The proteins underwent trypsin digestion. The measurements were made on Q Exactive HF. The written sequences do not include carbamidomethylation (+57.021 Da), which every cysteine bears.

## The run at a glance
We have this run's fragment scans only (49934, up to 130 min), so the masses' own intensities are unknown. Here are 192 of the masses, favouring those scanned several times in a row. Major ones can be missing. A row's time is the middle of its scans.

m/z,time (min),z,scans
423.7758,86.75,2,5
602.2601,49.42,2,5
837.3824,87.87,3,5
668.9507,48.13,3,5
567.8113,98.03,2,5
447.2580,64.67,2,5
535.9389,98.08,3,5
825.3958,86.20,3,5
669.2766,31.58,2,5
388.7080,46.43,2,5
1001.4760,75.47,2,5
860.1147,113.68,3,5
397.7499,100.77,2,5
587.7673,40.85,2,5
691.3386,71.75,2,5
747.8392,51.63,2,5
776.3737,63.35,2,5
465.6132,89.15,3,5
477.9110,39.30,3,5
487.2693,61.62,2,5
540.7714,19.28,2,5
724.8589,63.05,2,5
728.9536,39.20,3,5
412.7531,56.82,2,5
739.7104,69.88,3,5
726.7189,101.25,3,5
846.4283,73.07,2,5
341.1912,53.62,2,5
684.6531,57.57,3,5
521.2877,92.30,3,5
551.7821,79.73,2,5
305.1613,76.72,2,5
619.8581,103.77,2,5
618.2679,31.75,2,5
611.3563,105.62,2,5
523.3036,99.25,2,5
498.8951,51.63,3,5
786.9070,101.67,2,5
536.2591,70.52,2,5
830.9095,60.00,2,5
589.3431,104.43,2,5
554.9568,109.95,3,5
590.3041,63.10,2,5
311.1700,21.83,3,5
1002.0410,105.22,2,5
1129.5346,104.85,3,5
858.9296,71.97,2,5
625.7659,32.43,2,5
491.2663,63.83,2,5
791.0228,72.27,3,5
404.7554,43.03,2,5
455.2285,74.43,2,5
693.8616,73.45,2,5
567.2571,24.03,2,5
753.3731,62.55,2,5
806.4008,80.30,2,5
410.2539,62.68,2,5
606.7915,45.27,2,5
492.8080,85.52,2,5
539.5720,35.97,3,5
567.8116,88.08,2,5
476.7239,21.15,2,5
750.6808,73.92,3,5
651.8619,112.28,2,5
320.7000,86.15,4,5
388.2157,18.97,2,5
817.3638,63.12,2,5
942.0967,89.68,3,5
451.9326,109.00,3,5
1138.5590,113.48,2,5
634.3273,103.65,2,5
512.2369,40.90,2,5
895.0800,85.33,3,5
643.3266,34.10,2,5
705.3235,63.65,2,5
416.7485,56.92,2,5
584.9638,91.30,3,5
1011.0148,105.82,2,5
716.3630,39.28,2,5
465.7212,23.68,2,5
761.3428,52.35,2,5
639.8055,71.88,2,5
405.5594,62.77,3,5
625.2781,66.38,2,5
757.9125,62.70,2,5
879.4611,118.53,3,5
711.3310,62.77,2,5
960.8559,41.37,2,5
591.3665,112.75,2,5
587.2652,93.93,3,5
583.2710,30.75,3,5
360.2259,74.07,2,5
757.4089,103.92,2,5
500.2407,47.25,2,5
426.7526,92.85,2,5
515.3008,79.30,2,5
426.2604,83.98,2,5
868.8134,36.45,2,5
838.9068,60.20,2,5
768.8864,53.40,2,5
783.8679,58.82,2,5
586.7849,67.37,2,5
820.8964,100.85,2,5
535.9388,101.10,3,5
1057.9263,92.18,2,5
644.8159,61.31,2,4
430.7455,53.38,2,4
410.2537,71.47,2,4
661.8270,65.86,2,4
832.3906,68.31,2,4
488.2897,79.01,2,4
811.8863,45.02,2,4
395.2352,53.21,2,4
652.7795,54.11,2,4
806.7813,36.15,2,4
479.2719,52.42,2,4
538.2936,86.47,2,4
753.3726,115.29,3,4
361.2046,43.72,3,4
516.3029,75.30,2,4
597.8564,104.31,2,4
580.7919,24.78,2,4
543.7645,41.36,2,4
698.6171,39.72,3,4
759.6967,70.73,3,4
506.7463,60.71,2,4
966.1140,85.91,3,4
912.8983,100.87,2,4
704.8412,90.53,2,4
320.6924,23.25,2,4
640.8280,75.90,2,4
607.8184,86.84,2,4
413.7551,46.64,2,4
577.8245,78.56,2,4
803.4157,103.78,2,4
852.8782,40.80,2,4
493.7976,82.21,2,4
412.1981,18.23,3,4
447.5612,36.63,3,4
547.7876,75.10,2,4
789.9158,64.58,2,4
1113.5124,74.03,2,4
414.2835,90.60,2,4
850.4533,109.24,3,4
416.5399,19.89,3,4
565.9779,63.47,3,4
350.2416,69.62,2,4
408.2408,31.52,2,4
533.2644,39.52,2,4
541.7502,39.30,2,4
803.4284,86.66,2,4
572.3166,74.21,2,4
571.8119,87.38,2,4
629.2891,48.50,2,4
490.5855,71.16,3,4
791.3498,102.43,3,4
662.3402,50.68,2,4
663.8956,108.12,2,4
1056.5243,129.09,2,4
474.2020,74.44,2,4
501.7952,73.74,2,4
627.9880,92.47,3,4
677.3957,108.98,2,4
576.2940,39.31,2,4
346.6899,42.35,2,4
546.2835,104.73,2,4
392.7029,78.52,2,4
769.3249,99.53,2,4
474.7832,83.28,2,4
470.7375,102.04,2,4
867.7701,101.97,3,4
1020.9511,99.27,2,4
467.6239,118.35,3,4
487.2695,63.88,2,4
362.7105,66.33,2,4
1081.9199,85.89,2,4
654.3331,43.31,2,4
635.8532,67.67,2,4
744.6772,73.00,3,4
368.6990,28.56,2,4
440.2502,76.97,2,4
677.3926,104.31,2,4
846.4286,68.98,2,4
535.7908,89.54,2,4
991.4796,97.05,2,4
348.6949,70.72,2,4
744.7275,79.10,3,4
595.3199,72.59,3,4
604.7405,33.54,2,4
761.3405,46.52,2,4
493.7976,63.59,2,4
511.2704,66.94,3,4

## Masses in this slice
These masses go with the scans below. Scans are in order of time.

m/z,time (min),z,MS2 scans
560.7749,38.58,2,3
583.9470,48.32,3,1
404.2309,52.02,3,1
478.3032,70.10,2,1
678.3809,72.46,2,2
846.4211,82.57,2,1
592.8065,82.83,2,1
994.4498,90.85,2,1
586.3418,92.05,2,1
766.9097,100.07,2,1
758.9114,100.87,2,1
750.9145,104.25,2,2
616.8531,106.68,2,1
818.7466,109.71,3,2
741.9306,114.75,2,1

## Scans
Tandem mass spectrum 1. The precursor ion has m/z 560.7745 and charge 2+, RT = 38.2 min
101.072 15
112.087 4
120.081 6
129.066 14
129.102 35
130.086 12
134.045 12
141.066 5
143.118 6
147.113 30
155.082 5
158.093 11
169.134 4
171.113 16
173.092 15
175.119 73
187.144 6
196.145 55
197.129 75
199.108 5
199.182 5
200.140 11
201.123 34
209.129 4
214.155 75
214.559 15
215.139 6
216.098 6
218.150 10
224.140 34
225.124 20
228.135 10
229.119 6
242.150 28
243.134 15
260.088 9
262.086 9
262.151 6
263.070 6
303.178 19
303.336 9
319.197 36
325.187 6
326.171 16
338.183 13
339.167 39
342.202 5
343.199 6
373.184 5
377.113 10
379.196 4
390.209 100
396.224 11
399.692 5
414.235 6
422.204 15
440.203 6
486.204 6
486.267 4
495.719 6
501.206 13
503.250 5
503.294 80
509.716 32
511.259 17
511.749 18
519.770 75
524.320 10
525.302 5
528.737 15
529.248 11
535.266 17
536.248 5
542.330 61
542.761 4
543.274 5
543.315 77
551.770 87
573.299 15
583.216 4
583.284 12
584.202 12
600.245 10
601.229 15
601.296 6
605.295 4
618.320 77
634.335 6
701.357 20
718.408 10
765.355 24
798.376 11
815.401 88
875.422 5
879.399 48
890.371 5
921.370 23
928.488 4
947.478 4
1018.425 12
Peak identities: 101.072 [a1+]; 112.087 [immonium R-NH3]; 158.093 [y1-NH3+]; 175.119 [y1+]; 214.155 [a2+]; 224.140 [b2-H2O+]; 225.124 [b2-NH3+]; 242.150 [b2+]; 303.178 [y2+]; 338.183 [b3-H2O+]; 339.167 [b3-NH3+]; 373.184 [y3-NH3+]; 377.113 [internal-NM(ox)D]; 390.209 [y3+]; 440.203 [y7++]; 486.204 [b4-NH3+]; 486.267 [y4-NH3+]; 503.294 [y4+]; 551.770 [precursor-H2O++]; 600.245 [b5-H2O+]; 601.229 [b5-NH3+]; 601.296 [y5-NH3+]; 618.320 [y5+]; 701.357 [y6-CH4SO+]; 765.355 [y6+]; 815.401 [y7-CH4SO+]; 879.399 [y7+]; 928.488 [y8-CH4SO+]
Proposed sequence: QLNM(ox)DLSQR
Chance of being right: 99%
Other possibilities: none in contention

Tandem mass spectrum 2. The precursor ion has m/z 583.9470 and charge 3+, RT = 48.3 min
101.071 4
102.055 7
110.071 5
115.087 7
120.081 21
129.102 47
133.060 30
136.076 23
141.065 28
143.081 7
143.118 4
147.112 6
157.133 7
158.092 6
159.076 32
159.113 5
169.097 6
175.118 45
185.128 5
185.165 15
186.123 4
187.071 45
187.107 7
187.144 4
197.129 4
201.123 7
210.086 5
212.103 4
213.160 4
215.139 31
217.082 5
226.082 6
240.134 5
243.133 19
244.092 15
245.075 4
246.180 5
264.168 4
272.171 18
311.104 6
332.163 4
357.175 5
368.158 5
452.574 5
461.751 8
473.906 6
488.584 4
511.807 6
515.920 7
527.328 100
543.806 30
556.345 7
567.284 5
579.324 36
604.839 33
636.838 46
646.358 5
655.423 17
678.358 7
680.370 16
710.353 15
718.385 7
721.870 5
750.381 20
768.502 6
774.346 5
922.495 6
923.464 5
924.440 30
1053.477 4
Peak identities: 102.055 [immonium E]; 157.133 [internal-AL-CO]; 158.092 [y1-NH3+]; 159.076 [a2+]; 169.097 [internal-PA]; 175.118 [y1+]; 185.128 [internal-AL]; 187.071 [b2+]; 226.082 [b3-H2O+]; 244.092 [b3+]; 264.168 [y5++]; 511.807 [y10-CH4SO++]; 527.328 [y5+]; 543.806 [y10++]; 579.324 [y11++]; 604.839 [y12-CH4SO++]; 636.838 [y12++]; 655.423 [y6+]; 678.358 [y13-CH4SO++]; 710.353 [y13++]; 768.502 [y7+]
Proposed sequence: GEGSM(ox)DAGNM(ox)LKPALAR
Chance of being right: 99%
Other possibilities: none in contention

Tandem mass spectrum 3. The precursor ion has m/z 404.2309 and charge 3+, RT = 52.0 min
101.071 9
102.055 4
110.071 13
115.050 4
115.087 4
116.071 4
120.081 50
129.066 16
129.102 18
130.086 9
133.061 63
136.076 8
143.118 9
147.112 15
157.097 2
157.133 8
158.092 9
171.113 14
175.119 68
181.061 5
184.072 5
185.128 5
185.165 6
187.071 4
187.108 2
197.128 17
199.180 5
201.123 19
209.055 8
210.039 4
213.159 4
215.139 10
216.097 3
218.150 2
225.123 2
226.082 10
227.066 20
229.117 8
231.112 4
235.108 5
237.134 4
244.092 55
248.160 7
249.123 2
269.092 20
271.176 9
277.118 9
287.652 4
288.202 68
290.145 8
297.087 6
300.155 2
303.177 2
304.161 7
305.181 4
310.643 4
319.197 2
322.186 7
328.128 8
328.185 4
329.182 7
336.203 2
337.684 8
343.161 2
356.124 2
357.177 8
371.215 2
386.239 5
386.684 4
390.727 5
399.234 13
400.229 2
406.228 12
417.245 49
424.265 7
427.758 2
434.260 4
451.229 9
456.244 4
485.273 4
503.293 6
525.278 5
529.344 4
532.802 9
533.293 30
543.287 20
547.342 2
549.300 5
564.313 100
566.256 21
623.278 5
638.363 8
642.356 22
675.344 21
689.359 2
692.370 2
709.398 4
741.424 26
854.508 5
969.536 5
Peak identities: 110.071 [immonium H]; 116.071 [y2-NH3++]; 129.102 [y1-H2O+]; 130.086 [y1-NH3+]; 143.118 [a2+]; 147.112 [y1+]; 171.113 [b2+]; 248.160 [y2+]; 319.197 [y3+]; 329.182 [a4+]; 357.177 [b4+]; 371.215 [y7++]; 406.228 [y4+]; 427.758 [y8++]; 485.273 [y9++]; 525.278 [y5-H2O+]; 543.287 [y5+]; 549.300 [y11++]; 642.356 [y6+]; 741.424 [y7+]; 854.508 [y8+]; 969.536 [y9+]
Proposed sequence: LGADIVVHSATK
Chance of being right: 99%
Other possibilities: none in contention

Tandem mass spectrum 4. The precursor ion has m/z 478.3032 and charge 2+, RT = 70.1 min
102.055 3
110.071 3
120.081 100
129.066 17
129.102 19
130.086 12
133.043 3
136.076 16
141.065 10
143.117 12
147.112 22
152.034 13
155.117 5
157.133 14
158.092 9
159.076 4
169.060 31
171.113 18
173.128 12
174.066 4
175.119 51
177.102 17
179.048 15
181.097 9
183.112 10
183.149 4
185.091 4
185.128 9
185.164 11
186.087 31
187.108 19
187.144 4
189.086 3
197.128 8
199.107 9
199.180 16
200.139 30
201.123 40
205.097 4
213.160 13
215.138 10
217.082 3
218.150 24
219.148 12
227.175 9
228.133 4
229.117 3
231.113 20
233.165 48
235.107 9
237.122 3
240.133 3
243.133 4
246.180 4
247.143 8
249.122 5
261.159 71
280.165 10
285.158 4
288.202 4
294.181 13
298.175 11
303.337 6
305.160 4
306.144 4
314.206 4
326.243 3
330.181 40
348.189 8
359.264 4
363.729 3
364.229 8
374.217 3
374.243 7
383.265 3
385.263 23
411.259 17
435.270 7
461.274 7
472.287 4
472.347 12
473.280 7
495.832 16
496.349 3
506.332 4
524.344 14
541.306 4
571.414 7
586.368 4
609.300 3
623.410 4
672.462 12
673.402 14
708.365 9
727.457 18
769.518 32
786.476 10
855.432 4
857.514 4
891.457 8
Peak identities: 129.102 [y1-H2O+]; 130.086 [y1-NH3+]; 147.112 [y1+]; 158.092 [a2+]; 169.060 [b2-NH3+]; 186.087 [b2+]; 246.180 [y2+]; 359.264 [y3+]; 385.263 [y7++]; 472.347 [y4+]; 571.414 [y5+]; 672.462 [y6+]; 769.518 [y7+]
Proposed sequence: GQPTVLLVK selected as M+1
Chance of being right: 99%
Other possibilities: none in contention

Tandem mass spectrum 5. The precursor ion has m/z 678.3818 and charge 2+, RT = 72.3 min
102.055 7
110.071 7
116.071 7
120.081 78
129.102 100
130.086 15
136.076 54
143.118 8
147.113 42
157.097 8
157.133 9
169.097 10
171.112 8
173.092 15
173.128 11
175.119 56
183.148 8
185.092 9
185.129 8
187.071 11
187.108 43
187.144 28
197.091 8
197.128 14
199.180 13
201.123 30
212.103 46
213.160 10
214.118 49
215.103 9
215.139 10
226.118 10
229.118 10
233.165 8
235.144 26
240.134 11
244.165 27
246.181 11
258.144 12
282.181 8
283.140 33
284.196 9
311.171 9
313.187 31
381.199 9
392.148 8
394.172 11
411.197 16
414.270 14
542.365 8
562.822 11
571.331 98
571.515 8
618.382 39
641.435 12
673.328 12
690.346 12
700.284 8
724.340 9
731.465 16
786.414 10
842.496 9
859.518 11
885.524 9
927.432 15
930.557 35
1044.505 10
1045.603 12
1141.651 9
Peak identities: 129.102 [y1-H2O+]; 130.086 [y1-NH3+]; 147.113 [y1+]; 187.108 [a2+]; 197.091 [b2-H2O+]; 215.103 [b2+]; 246.181 [y2+]; 283.140 [internal-PNA]; 311.171 [internal-VPN]; 313.187 [internal-AQL]; 411.197 [internal-PNAQ]; 562.822 [y11-NH3++]; 571.331 [y11++]; 618.382 [y6+]; 731.465 [y7+]; 842.496 [y8-NH3+]; 859.518 [y8+]; 930.557 [y9+]; 1141.651 [y11+]
Proposed sequence: DVPNAQLATTVVK
Chance of being right: 99%
Other possibilities: none in contention

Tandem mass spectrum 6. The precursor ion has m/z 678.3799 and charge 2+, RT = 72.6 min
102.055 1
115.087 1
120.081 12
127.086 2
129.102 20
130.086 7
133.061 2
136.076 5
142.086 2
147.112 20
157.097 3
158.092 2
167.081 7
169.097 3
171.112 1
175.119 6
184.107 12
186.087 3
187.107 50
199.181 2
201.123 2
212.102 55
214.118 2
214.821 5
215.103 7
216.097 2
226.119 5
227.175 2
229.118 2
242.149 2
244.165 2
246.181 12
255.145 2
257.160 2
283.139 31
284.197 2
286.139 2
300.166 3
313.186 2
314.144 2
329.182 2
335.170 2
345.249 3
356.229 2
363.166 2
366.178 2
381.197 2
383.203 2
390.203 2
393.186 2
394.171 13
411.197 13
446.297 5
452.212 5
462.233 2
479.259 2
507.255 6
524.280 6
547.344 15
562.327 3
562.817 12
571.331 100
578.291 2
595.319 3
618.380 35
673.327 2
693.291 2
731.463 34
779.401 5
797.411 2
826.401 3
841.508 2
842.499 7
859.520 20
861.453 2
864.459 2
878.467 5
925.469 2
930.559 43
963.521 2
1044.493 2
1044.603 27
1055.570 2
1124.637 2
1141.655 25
The same precursor as scan 5 and at about the same time. Recurring here: that scan's y1+, y2+, y6+, y7+, y8+, y9+, y11+ and y11++.
Peak identities: 129.102 [y1-H2O+]; 130.086 [y1-NH3+]; 147.112 [y1+]; 158.092 [internal-NA-CO]; 184.107 [internal-PN-CO]; 186.087 [internal-NA]; 187.107 [a2+]; 201.123 [internal-TV]; 212.102 [internal-PN]; 215.103 [b2+]; 242.149 [internal-QL]; 246.181 [y2+]; 283.139 [internal-PNA]; 313.186 [internal-AQL]; 314.144 [internal-NAQ]; 345.249 [y3+]; 411.197 [internal-PNAQ]; 446.297 [y4+]; 524.280 [internal-PNAQL]; 547.344 [y5+]; 562.327 [y11-H2O++]; 562.817 [y11-NH3++]; 571.331 [y11++]; 595.319 [internal-PNAQLA]; 618.380 [y6+]; 731.463 [y7+]; 841.508 [y8-H2O+]; 842.499 [y8-NH3+]; 859.520 [y8+]; 930.559 [y9+]; 1044.603 [y10+]; 1124.637 [y11-NH3+]; 1141.655 [y11+]
Proposed sequence: DVPNAQLATTVVK
Chance of being right: 99%
Other possibilities: none in contention

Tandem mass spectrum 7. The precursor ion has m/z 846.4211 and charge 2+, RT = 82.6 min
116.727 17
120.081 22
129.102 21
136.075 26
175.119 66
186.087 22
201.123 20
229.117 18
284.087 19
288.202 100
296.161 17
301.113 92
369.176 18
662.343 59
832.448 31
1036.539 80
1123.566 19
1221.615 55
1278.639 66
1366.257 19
Peak identities: 120.081 [immonium F]; 175.119 [y1+]; 186.087 [b2+]; 201.123 [internal-VT]; 229.117 [internal-DL]; 284.087 [b3-NH3+]; 288.202 [y2+]; 301.113 [b3+]; 662.343 [y6+]; 832.448 [y8+]; 1036.539 [y10+]; 1221.615 [y12+]; 1278.639 [y13+]
Proposed sequence: GQDLGGQGFAVTTGDLR
Chance of being right: 99%
Other possibilities: none in contention

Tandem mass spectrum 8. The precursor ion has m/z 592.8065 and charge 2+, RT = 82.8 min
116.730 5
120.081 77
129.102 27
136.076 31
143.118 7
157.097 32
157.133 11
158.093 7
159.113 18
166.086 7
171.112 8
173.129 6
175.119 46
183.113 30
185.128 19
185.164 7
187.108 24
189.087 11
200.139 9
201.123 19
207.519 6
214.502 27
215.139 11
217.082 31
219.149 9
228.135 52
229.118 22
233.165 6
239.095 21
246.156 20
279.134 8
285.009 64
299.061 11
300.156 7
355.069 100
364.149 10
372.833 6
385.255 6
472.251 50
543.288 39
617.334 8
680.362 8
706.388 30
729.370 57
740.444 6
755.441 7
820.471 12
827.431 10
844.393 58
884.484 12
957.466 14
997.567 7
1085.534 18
Peak identities: 129.102 [a2+]; 157.097 [b2+]; 158.093 [y1-NH3+]; 175.119 [y1+]; 200.139 [a3+]; 228.135 [b3+]; 246.156 [y2+]; 300.156 [internal-ALD]; 472.251 [y4+]; 543.288 [y5+]; 729.370 [y6+]; 844.393 [y7+]; 1085.534 [y10+]
Proposed sequence: VGALDWAPEAR
Chance of being right: 99%
Other possibilities: none in contention

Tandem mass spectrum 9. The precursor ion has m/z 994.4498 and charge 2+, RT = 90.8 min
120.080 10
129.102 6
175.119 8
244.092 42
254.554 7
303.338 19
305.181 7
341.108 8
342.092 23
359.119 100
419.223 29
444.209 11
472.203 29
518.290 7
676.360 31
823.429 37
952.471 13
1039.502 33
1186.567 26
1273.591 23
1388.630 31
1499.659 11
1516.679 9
Peak identities: 120.080 [immonium F]; 129.102 [y1-H2O+]; 244.092 [b2+]; 305.181 [y3+]; 341.108 [b3-H2O+]; 342.092 [b3-NH3+]; 359.119 [b3+]; 419.223 [y4+]; 444.209 [a4+]; 472.203 [b4+]; 518.290 [y5+]; 676.360 [y7+]; 823.429 [y8+]; 952.471 [y9+]; 1039.502 [y10+]; 1186.567 [y11+]; 1273.591 [y12+]; 1388.630 [y13+]; 1499.659 [y14-NH3+]; 1516.679 [y14+]
Proposed sequence: DQDLQDSFSEFGTVNSAK
Chance of being right: 99%
Other possibilities: none in contention

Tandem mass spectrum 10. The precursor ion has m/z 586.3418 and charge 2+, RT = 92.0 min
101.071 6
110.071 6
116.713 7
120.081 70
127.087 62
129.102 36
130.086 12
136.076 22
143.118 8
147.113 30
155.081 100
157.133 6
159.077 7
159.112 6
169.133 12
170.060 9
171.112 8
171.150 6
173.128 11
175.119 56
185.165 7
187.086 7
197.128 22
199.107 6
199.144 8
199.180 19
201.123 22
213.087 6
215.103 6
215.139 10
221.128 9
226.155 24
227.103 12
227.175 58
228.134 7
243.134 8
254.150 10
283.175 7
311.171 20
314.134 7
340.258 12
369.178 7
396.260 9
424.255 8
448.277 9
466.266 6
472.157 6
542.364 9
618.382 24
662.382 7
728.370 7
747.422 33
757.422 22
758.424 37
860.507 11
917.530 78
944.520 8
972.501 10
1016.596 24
Peak identities: 127.087 [a2+]; 129.102 [y1-H2O+]; 130.086 [y1-NH3+]; 143.118 [internal-GI-CO]; 147.113 [y1+]; 155.081 [b2+]; 169.133 [internal-PV-CO]; 171.112 [internal-GI]; 173.128 [internal-SL-CO]; 197.128 [internal-PV]; 201.123 [internal-SL]; 215.139 [internal-LT]; 226.155 [a3+]; 243.134 [internal-IE]; 254.150 [b3+]; 283.175 [a4+]; 311.171 [b4+]; 396.260 [a5+]; 424.255 [b5+]; 448.277 [y4+]; 618.382 [y6+]; 747.422 [y7+]; 860.507 [y8+]; 917.530 [y9+]; 1016.596 [y10+]
Proposed sequence: GPVGIEGLTSLK selected as M+1
Chance of being right: 99%
Other possibilities: none in contention

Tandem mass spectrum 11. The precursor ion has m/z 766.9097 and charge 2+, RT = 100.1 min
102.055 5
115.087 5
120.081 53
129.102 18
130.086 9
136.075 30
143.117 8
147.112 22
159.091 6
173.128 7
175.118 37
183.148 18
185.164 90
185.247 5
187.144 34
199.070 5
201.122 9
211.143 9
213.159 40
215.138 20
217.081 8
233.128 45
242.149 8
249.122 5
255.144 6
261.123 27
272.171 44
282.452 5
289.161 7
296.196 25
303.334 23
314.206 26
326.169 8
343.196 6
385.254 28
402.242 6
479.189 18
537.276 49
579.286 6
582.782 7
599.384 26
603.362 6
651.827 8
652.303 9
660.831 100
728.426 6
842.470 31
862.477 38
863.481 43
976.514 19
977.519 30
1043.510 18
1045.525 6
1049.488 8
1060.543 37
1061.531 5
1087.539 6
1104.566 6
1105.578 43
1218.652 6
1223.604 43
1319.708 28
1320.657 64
Peak identities: 102.055 [immonium E]; 136.075 [immonium Y]; 159.091 [immonium W]; 175.118 [y1+]; 183.148 [internal-IP-CO]; 185.164 [a2+]; 187.144 [internal-TI-CO]; 211.143 [internal-IP]; 213.159 [b2+]; 215.138 [internal-TI]; 233.128 [internal-PY-CO]; 255.144 [y2-NH3+]; 261.123 [internal-PY]; 272.171 [y2+]; 385.254 [y3+]; 479.189 [internal-PYW(diox)]; 599.384 [y5+]; 651.827 [y10-H2O++]; 660.831 [y10++]; 728.426 [y6+]; 842.470 [y7+]; 1043.510 [y8-NH3+]; 1060.543 [y8+]; 1223.604 [y9+]; 1320.657 [y10+]
Proposed sequence: VIPYW(diox)NETILPR
Chance of being right: 90%
Other possibilities: none in contention

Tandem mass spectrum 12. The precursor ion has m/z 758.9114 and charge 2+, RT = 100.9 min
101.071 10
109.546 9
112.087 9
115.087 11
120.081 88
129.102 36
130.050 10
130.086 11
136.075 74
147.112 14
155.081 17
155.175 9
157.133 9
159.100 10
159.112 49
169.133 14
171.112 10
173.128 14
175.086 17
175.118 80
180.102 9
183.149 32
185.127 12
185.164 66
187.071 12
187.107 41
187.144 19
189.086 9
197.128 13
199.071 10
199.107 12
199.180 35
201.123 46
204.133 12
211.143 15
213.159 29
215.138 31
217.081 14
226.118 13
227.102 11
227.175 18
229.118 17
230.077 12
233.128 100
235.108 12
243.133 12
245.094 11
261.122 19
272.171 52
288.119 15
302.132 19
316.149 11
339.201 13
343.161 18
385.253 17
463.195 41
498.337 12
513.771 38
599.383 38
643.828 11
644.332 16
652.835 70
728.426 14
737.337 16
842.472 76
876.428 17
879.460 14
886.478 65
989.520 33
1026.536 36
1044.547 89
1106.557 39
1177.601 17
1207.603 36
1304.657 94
Compared with scan 11, the neutral mass is about 16.00 Da lighter. The peaks in common include scan 11's b2+, y1+, y2+, y3+, y5+, y6+ and y7+. Shifted by that mass, divided by the ion's charge: scan 11's y8+ to 1044.547, y9+ to 1207.603, y10+ to 1304.657, y10++ to 652.835.
Peak identities: 112.087 [immonium R-NH3]; 136.075 [immonium Y]; 175.118 [y1+]; 183.149 [internal-IP-CO]; 185.164 [a2+]; 187.144 [internal-TI-CO]; 197.128 [internal-TI-H2O]; 199.180 [internal-IL-CO]; 211.143 [internal-IP]; 213.159 [b2+]; 215.138 [internal-TI]; 227.175 [internal-IL]; 233.128 [internal-PY-CO]; 261.122 [internal-PY]; 272.171 [y2+]; 385.253 [y3+]; 463.195 [internal-PYW(ox)]; 498.337 [y4+]; 513.771 [y8-H2O++]; 599.383 [y5+]; 643.828 [y10-H2O++]; 644.332 [y10-H2O++ iso1]; 652.835 [y10++]; 728.426 [y6+]; 842.472 [y7+]; 1026.536 [y8-H2O+]; 1044.547 [y8+]; 1207.603 [y9+]; 1304.657 [y10+]
Proposed sequence: VIPYW(ox)NETILPR
Chance of being right: 90%
Other possibilities: none in contention

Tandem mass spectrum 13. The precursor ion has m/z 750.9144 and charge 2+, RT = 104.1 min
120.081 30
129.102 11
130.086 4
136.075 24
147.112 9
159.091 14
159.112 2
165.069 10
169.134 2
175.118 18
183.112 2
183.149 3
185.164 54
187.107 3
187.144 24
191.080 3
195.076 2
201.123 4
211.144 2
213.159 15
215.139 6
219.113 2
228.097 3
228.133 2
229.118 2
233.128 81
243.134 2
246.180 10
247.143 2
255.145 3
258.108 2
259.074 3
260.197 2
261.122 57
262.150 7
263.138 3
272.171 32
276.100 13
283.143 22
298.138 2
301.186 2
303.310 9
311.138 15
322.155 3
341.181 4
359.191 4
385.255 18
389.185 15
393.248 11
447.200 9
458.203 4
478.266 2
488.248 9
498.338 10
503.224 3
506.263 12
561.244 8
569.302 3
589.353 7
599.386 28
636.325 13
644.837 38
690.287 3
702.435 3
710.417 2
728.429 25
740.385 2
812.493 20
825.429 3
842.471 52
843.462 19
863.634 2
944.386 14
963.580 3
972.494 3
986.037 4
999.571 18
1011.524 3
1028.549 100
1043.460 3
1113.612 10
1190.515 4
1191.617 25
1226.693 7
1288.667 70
Against scan 12, this peptide measures about 15.99 Da lighter. Shared peaks include scan 12's b2+, y1+, y2+, y3+, y4+, y5+, y6+ and y7+. Shifted by that mass, divided by the ion's charge: that scan's y8+ to 1028.549, y9+ to 1191.617, y10+ to 1288.667, y10++ to 644.837.
Peak identities: 136.075 [immonium Y]; 159.091 [immonium W]; 175.118 [y1+]; 183.149 [internal-IP-CO]; 185.164 [a2+]; 187.144 [internal-TI-CO]; 211.144 [internal-IP]; 213.159 [b2+]; 215.139 [internal-TI]; 233.128 [internal-PY-CO]; 255.145 [y2-NH3+]; 261.122 [internal-PY]; 272.171 [y2+]; 385.255 [y3+]; 447.200 [internal-PYW]; 498.338 [y4+]; 506.263 [y8-NH3++]; 561.244 [internal-PYWN]; 599.386 [y5+]; 636.325 [y10-NH3++]; 644.837 [y10++]; 690.287 [internal-PYWNE]; 710.417 [y6-H2O+]; 728.429 [y6+]; 842.471 [y7+]; 1011.524 [y8-NH3+]; 1028.549 [y8+]; 1191.617 [y9+]; 1288.667 [y10+]
Proposed sequence: VIPYWNETILPR
Chance of being right: 99%
Other possibilities: none in contention
Probable second peptide in the scan: M(ox)QLNPAEISELIK/2 at m/z 751.40, with 147.112 [y1+]; 260.197 [y2+]; 276.100 [b2+]; 389.185 [b3+]; 503.224 [b4+]; 589.353 [y5+]; 702.435 [y6+]; 999.571 [y9+]; 1113.612 [y10+]; 1226.693 [y11+]

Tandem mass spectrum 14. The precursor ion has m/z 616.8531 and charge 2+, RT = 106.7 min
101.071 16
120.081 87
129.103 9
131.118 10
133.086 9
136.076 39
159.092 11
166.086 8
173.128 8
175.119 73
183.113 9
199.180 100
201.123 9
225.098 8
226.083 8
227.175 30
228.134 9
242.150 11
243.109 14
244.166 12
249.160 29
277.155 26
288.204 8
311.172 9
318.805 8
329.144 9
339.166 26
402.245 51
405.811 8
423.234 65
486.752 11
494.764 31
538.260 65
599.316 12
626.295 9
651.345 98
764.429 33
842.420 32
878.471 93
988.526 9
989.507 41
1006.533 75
Peak identities: 101.071 [immonium Q]; 120.081 [immonium F]; 175.119 [y1+]; 199.180 [a2+]; 227.175 [b2+]; 228.134 [internal-NL]; 242.150 [internal-LQ]; 243.109 [internal-QN]; 423.234 [y3+]; 494.764 [y8-H2O++]; 538.260 [y4+]; 651.345 [y5+]; 764.429 [y6+]; 878.471 [y7+]; 988.526 [y8-H2O+]; 989.507 [y8-NH3+]; 1006.533 [y8+]
Proposed sequence: LLQNLLN(deam)FTR
Chance of being right: 99%
Other possibilities: none in contention

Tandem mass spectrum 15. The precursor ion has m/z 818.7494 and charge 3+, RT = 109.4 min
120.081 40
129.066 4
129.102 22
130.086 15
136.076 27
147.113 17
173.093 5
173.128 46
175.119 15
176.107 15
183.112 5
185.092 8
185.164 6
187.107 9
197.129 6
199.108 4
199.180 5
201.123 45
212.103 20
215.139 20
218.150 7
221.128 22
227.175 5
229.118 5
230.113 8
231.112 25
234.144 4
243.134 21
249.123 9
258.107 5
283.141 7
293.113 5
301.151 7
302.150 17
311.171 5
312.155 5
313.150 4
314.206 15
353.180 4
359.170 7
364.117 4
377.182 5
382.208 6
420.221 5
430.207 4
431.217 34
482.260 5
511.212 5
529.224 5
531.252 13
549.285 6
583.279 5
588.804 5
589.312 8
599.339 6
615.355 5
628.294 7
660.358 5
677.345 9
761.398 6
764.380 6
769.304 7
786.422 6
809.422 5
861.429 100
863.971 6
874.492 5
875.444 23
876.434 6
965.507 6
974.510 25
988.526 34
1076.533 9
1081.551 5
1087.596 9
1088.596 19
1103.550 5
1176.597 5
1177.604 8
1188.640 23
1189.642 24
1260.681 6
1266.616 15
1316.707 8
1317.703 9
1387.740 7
Peak identities: 129.102 [y1-H2O+]; 130.086 [y1-NH3+]; 136.076 [immonium Y]; 147.113 [y1+]; 173.128 [a2+]; 183.112 [b2-H2O+]; 201.123 [b2+]; 234.144 [y2+]; 313.150 [internal-PSQ]; 314.206 [b3+]; 364.117 [internal-DTM(ox)]; 431.217 [y8++]; 482.260 [b5-H2O+]; 529.224 [internal-PSQSE]; 549.285 [y5+]; 599.339 [b6+]; 628.294 [internal-PSQSEV]; 677.345 [y6+]; 764.380 [y7+]; 861.429 [y8+]; 974.510 [y9+]; 1103.550 [y10+]; 1266.616 [y11+]
Proposed sequence: SILEGVLLDTM(ox)YEIPSQSEVSK
Chance of being right: 99%
Other possibilities: none in contention

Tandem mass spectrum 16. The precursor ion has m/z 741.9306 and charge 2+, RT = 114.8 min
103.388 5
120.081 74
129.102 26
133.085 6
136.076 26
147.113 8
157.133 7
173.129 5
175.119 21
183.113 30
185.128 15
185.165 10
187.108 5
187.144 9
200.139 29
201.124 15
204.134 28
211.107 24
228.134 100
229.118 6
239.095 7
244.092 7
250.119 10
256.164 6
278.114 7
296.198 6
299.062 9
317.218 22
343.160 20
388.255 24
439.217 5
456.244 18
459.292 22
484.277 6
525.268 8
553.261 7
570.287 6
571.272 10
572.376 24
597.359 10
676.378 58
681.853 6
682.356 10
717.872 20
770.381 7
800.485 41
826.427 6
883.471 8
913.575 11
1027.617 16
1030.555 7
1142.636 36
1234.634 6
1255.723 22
Peak identities: 129.102 [y1-H2O+]; 147.113 [y1+]; 157.133 [internal-IA-CO]; 185.128 [internal-IA]; 187.108 [y2-NH3+]; 200.139 [a2+]; 201.124 [internal-LD-CO]; 204.134 [y2+]; 211.107 [b2-NH3+]; 228.134 [b2+]; 229.118 [internal-LD]; 256.164 [internal-IAA]; 317.218 [y3+]; 343.160 [internal-NLD]; 388.255 [y4+]; 439.217 [b4-NH3+]; 456.244 [b4+]; 459.292 [y5+]; 553.261 [b5-NH3+]; 570.287 [b5+]; 572.376 [y6+]; 676.378 [y13-H2O++]; 800.485 [y8+]; 913.575 [y9+]; 1027.617 [y10+]; 1142.636 [y11+]; 1255.723 [y12+]
Proposed sequence: LNLDNIDIIAALGK
Chance of being right: 99%
Other possibilities: none in contention

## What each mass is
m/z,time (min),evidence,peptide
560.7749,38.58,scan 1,QLNM(ox)DLSQR
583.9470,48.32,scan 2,GEGSM(ox)DAGNM(ox)LKPALAR
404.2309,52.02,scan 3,LGADIVVHSATK
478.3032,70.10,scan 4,GQPTVLLVK selected as M+1
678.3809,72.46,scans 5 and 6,DVPNAQLATTVVK
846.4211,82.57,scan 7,GQDLGGQGFAVTTGDLR
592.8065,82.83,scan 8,VGALDWAPEAR
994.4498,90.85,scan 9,DQDLQDSFSEFGTVNSAK
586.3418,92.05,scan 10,GPVGIEGLTSLK selected as M+1
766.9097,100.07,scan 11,VIPYW(diox)NETILPR
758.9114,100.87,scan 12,VIPYW(ox)NETILPR
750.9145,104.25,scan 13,VIPYWNETILPR
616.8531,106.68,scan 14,LLQNLLN(deam)FTR
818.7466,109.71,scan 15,SILEGVLLDTM(ox)YEIPSQSEVSK
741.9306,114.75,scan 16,LNLDNIDIIAALGK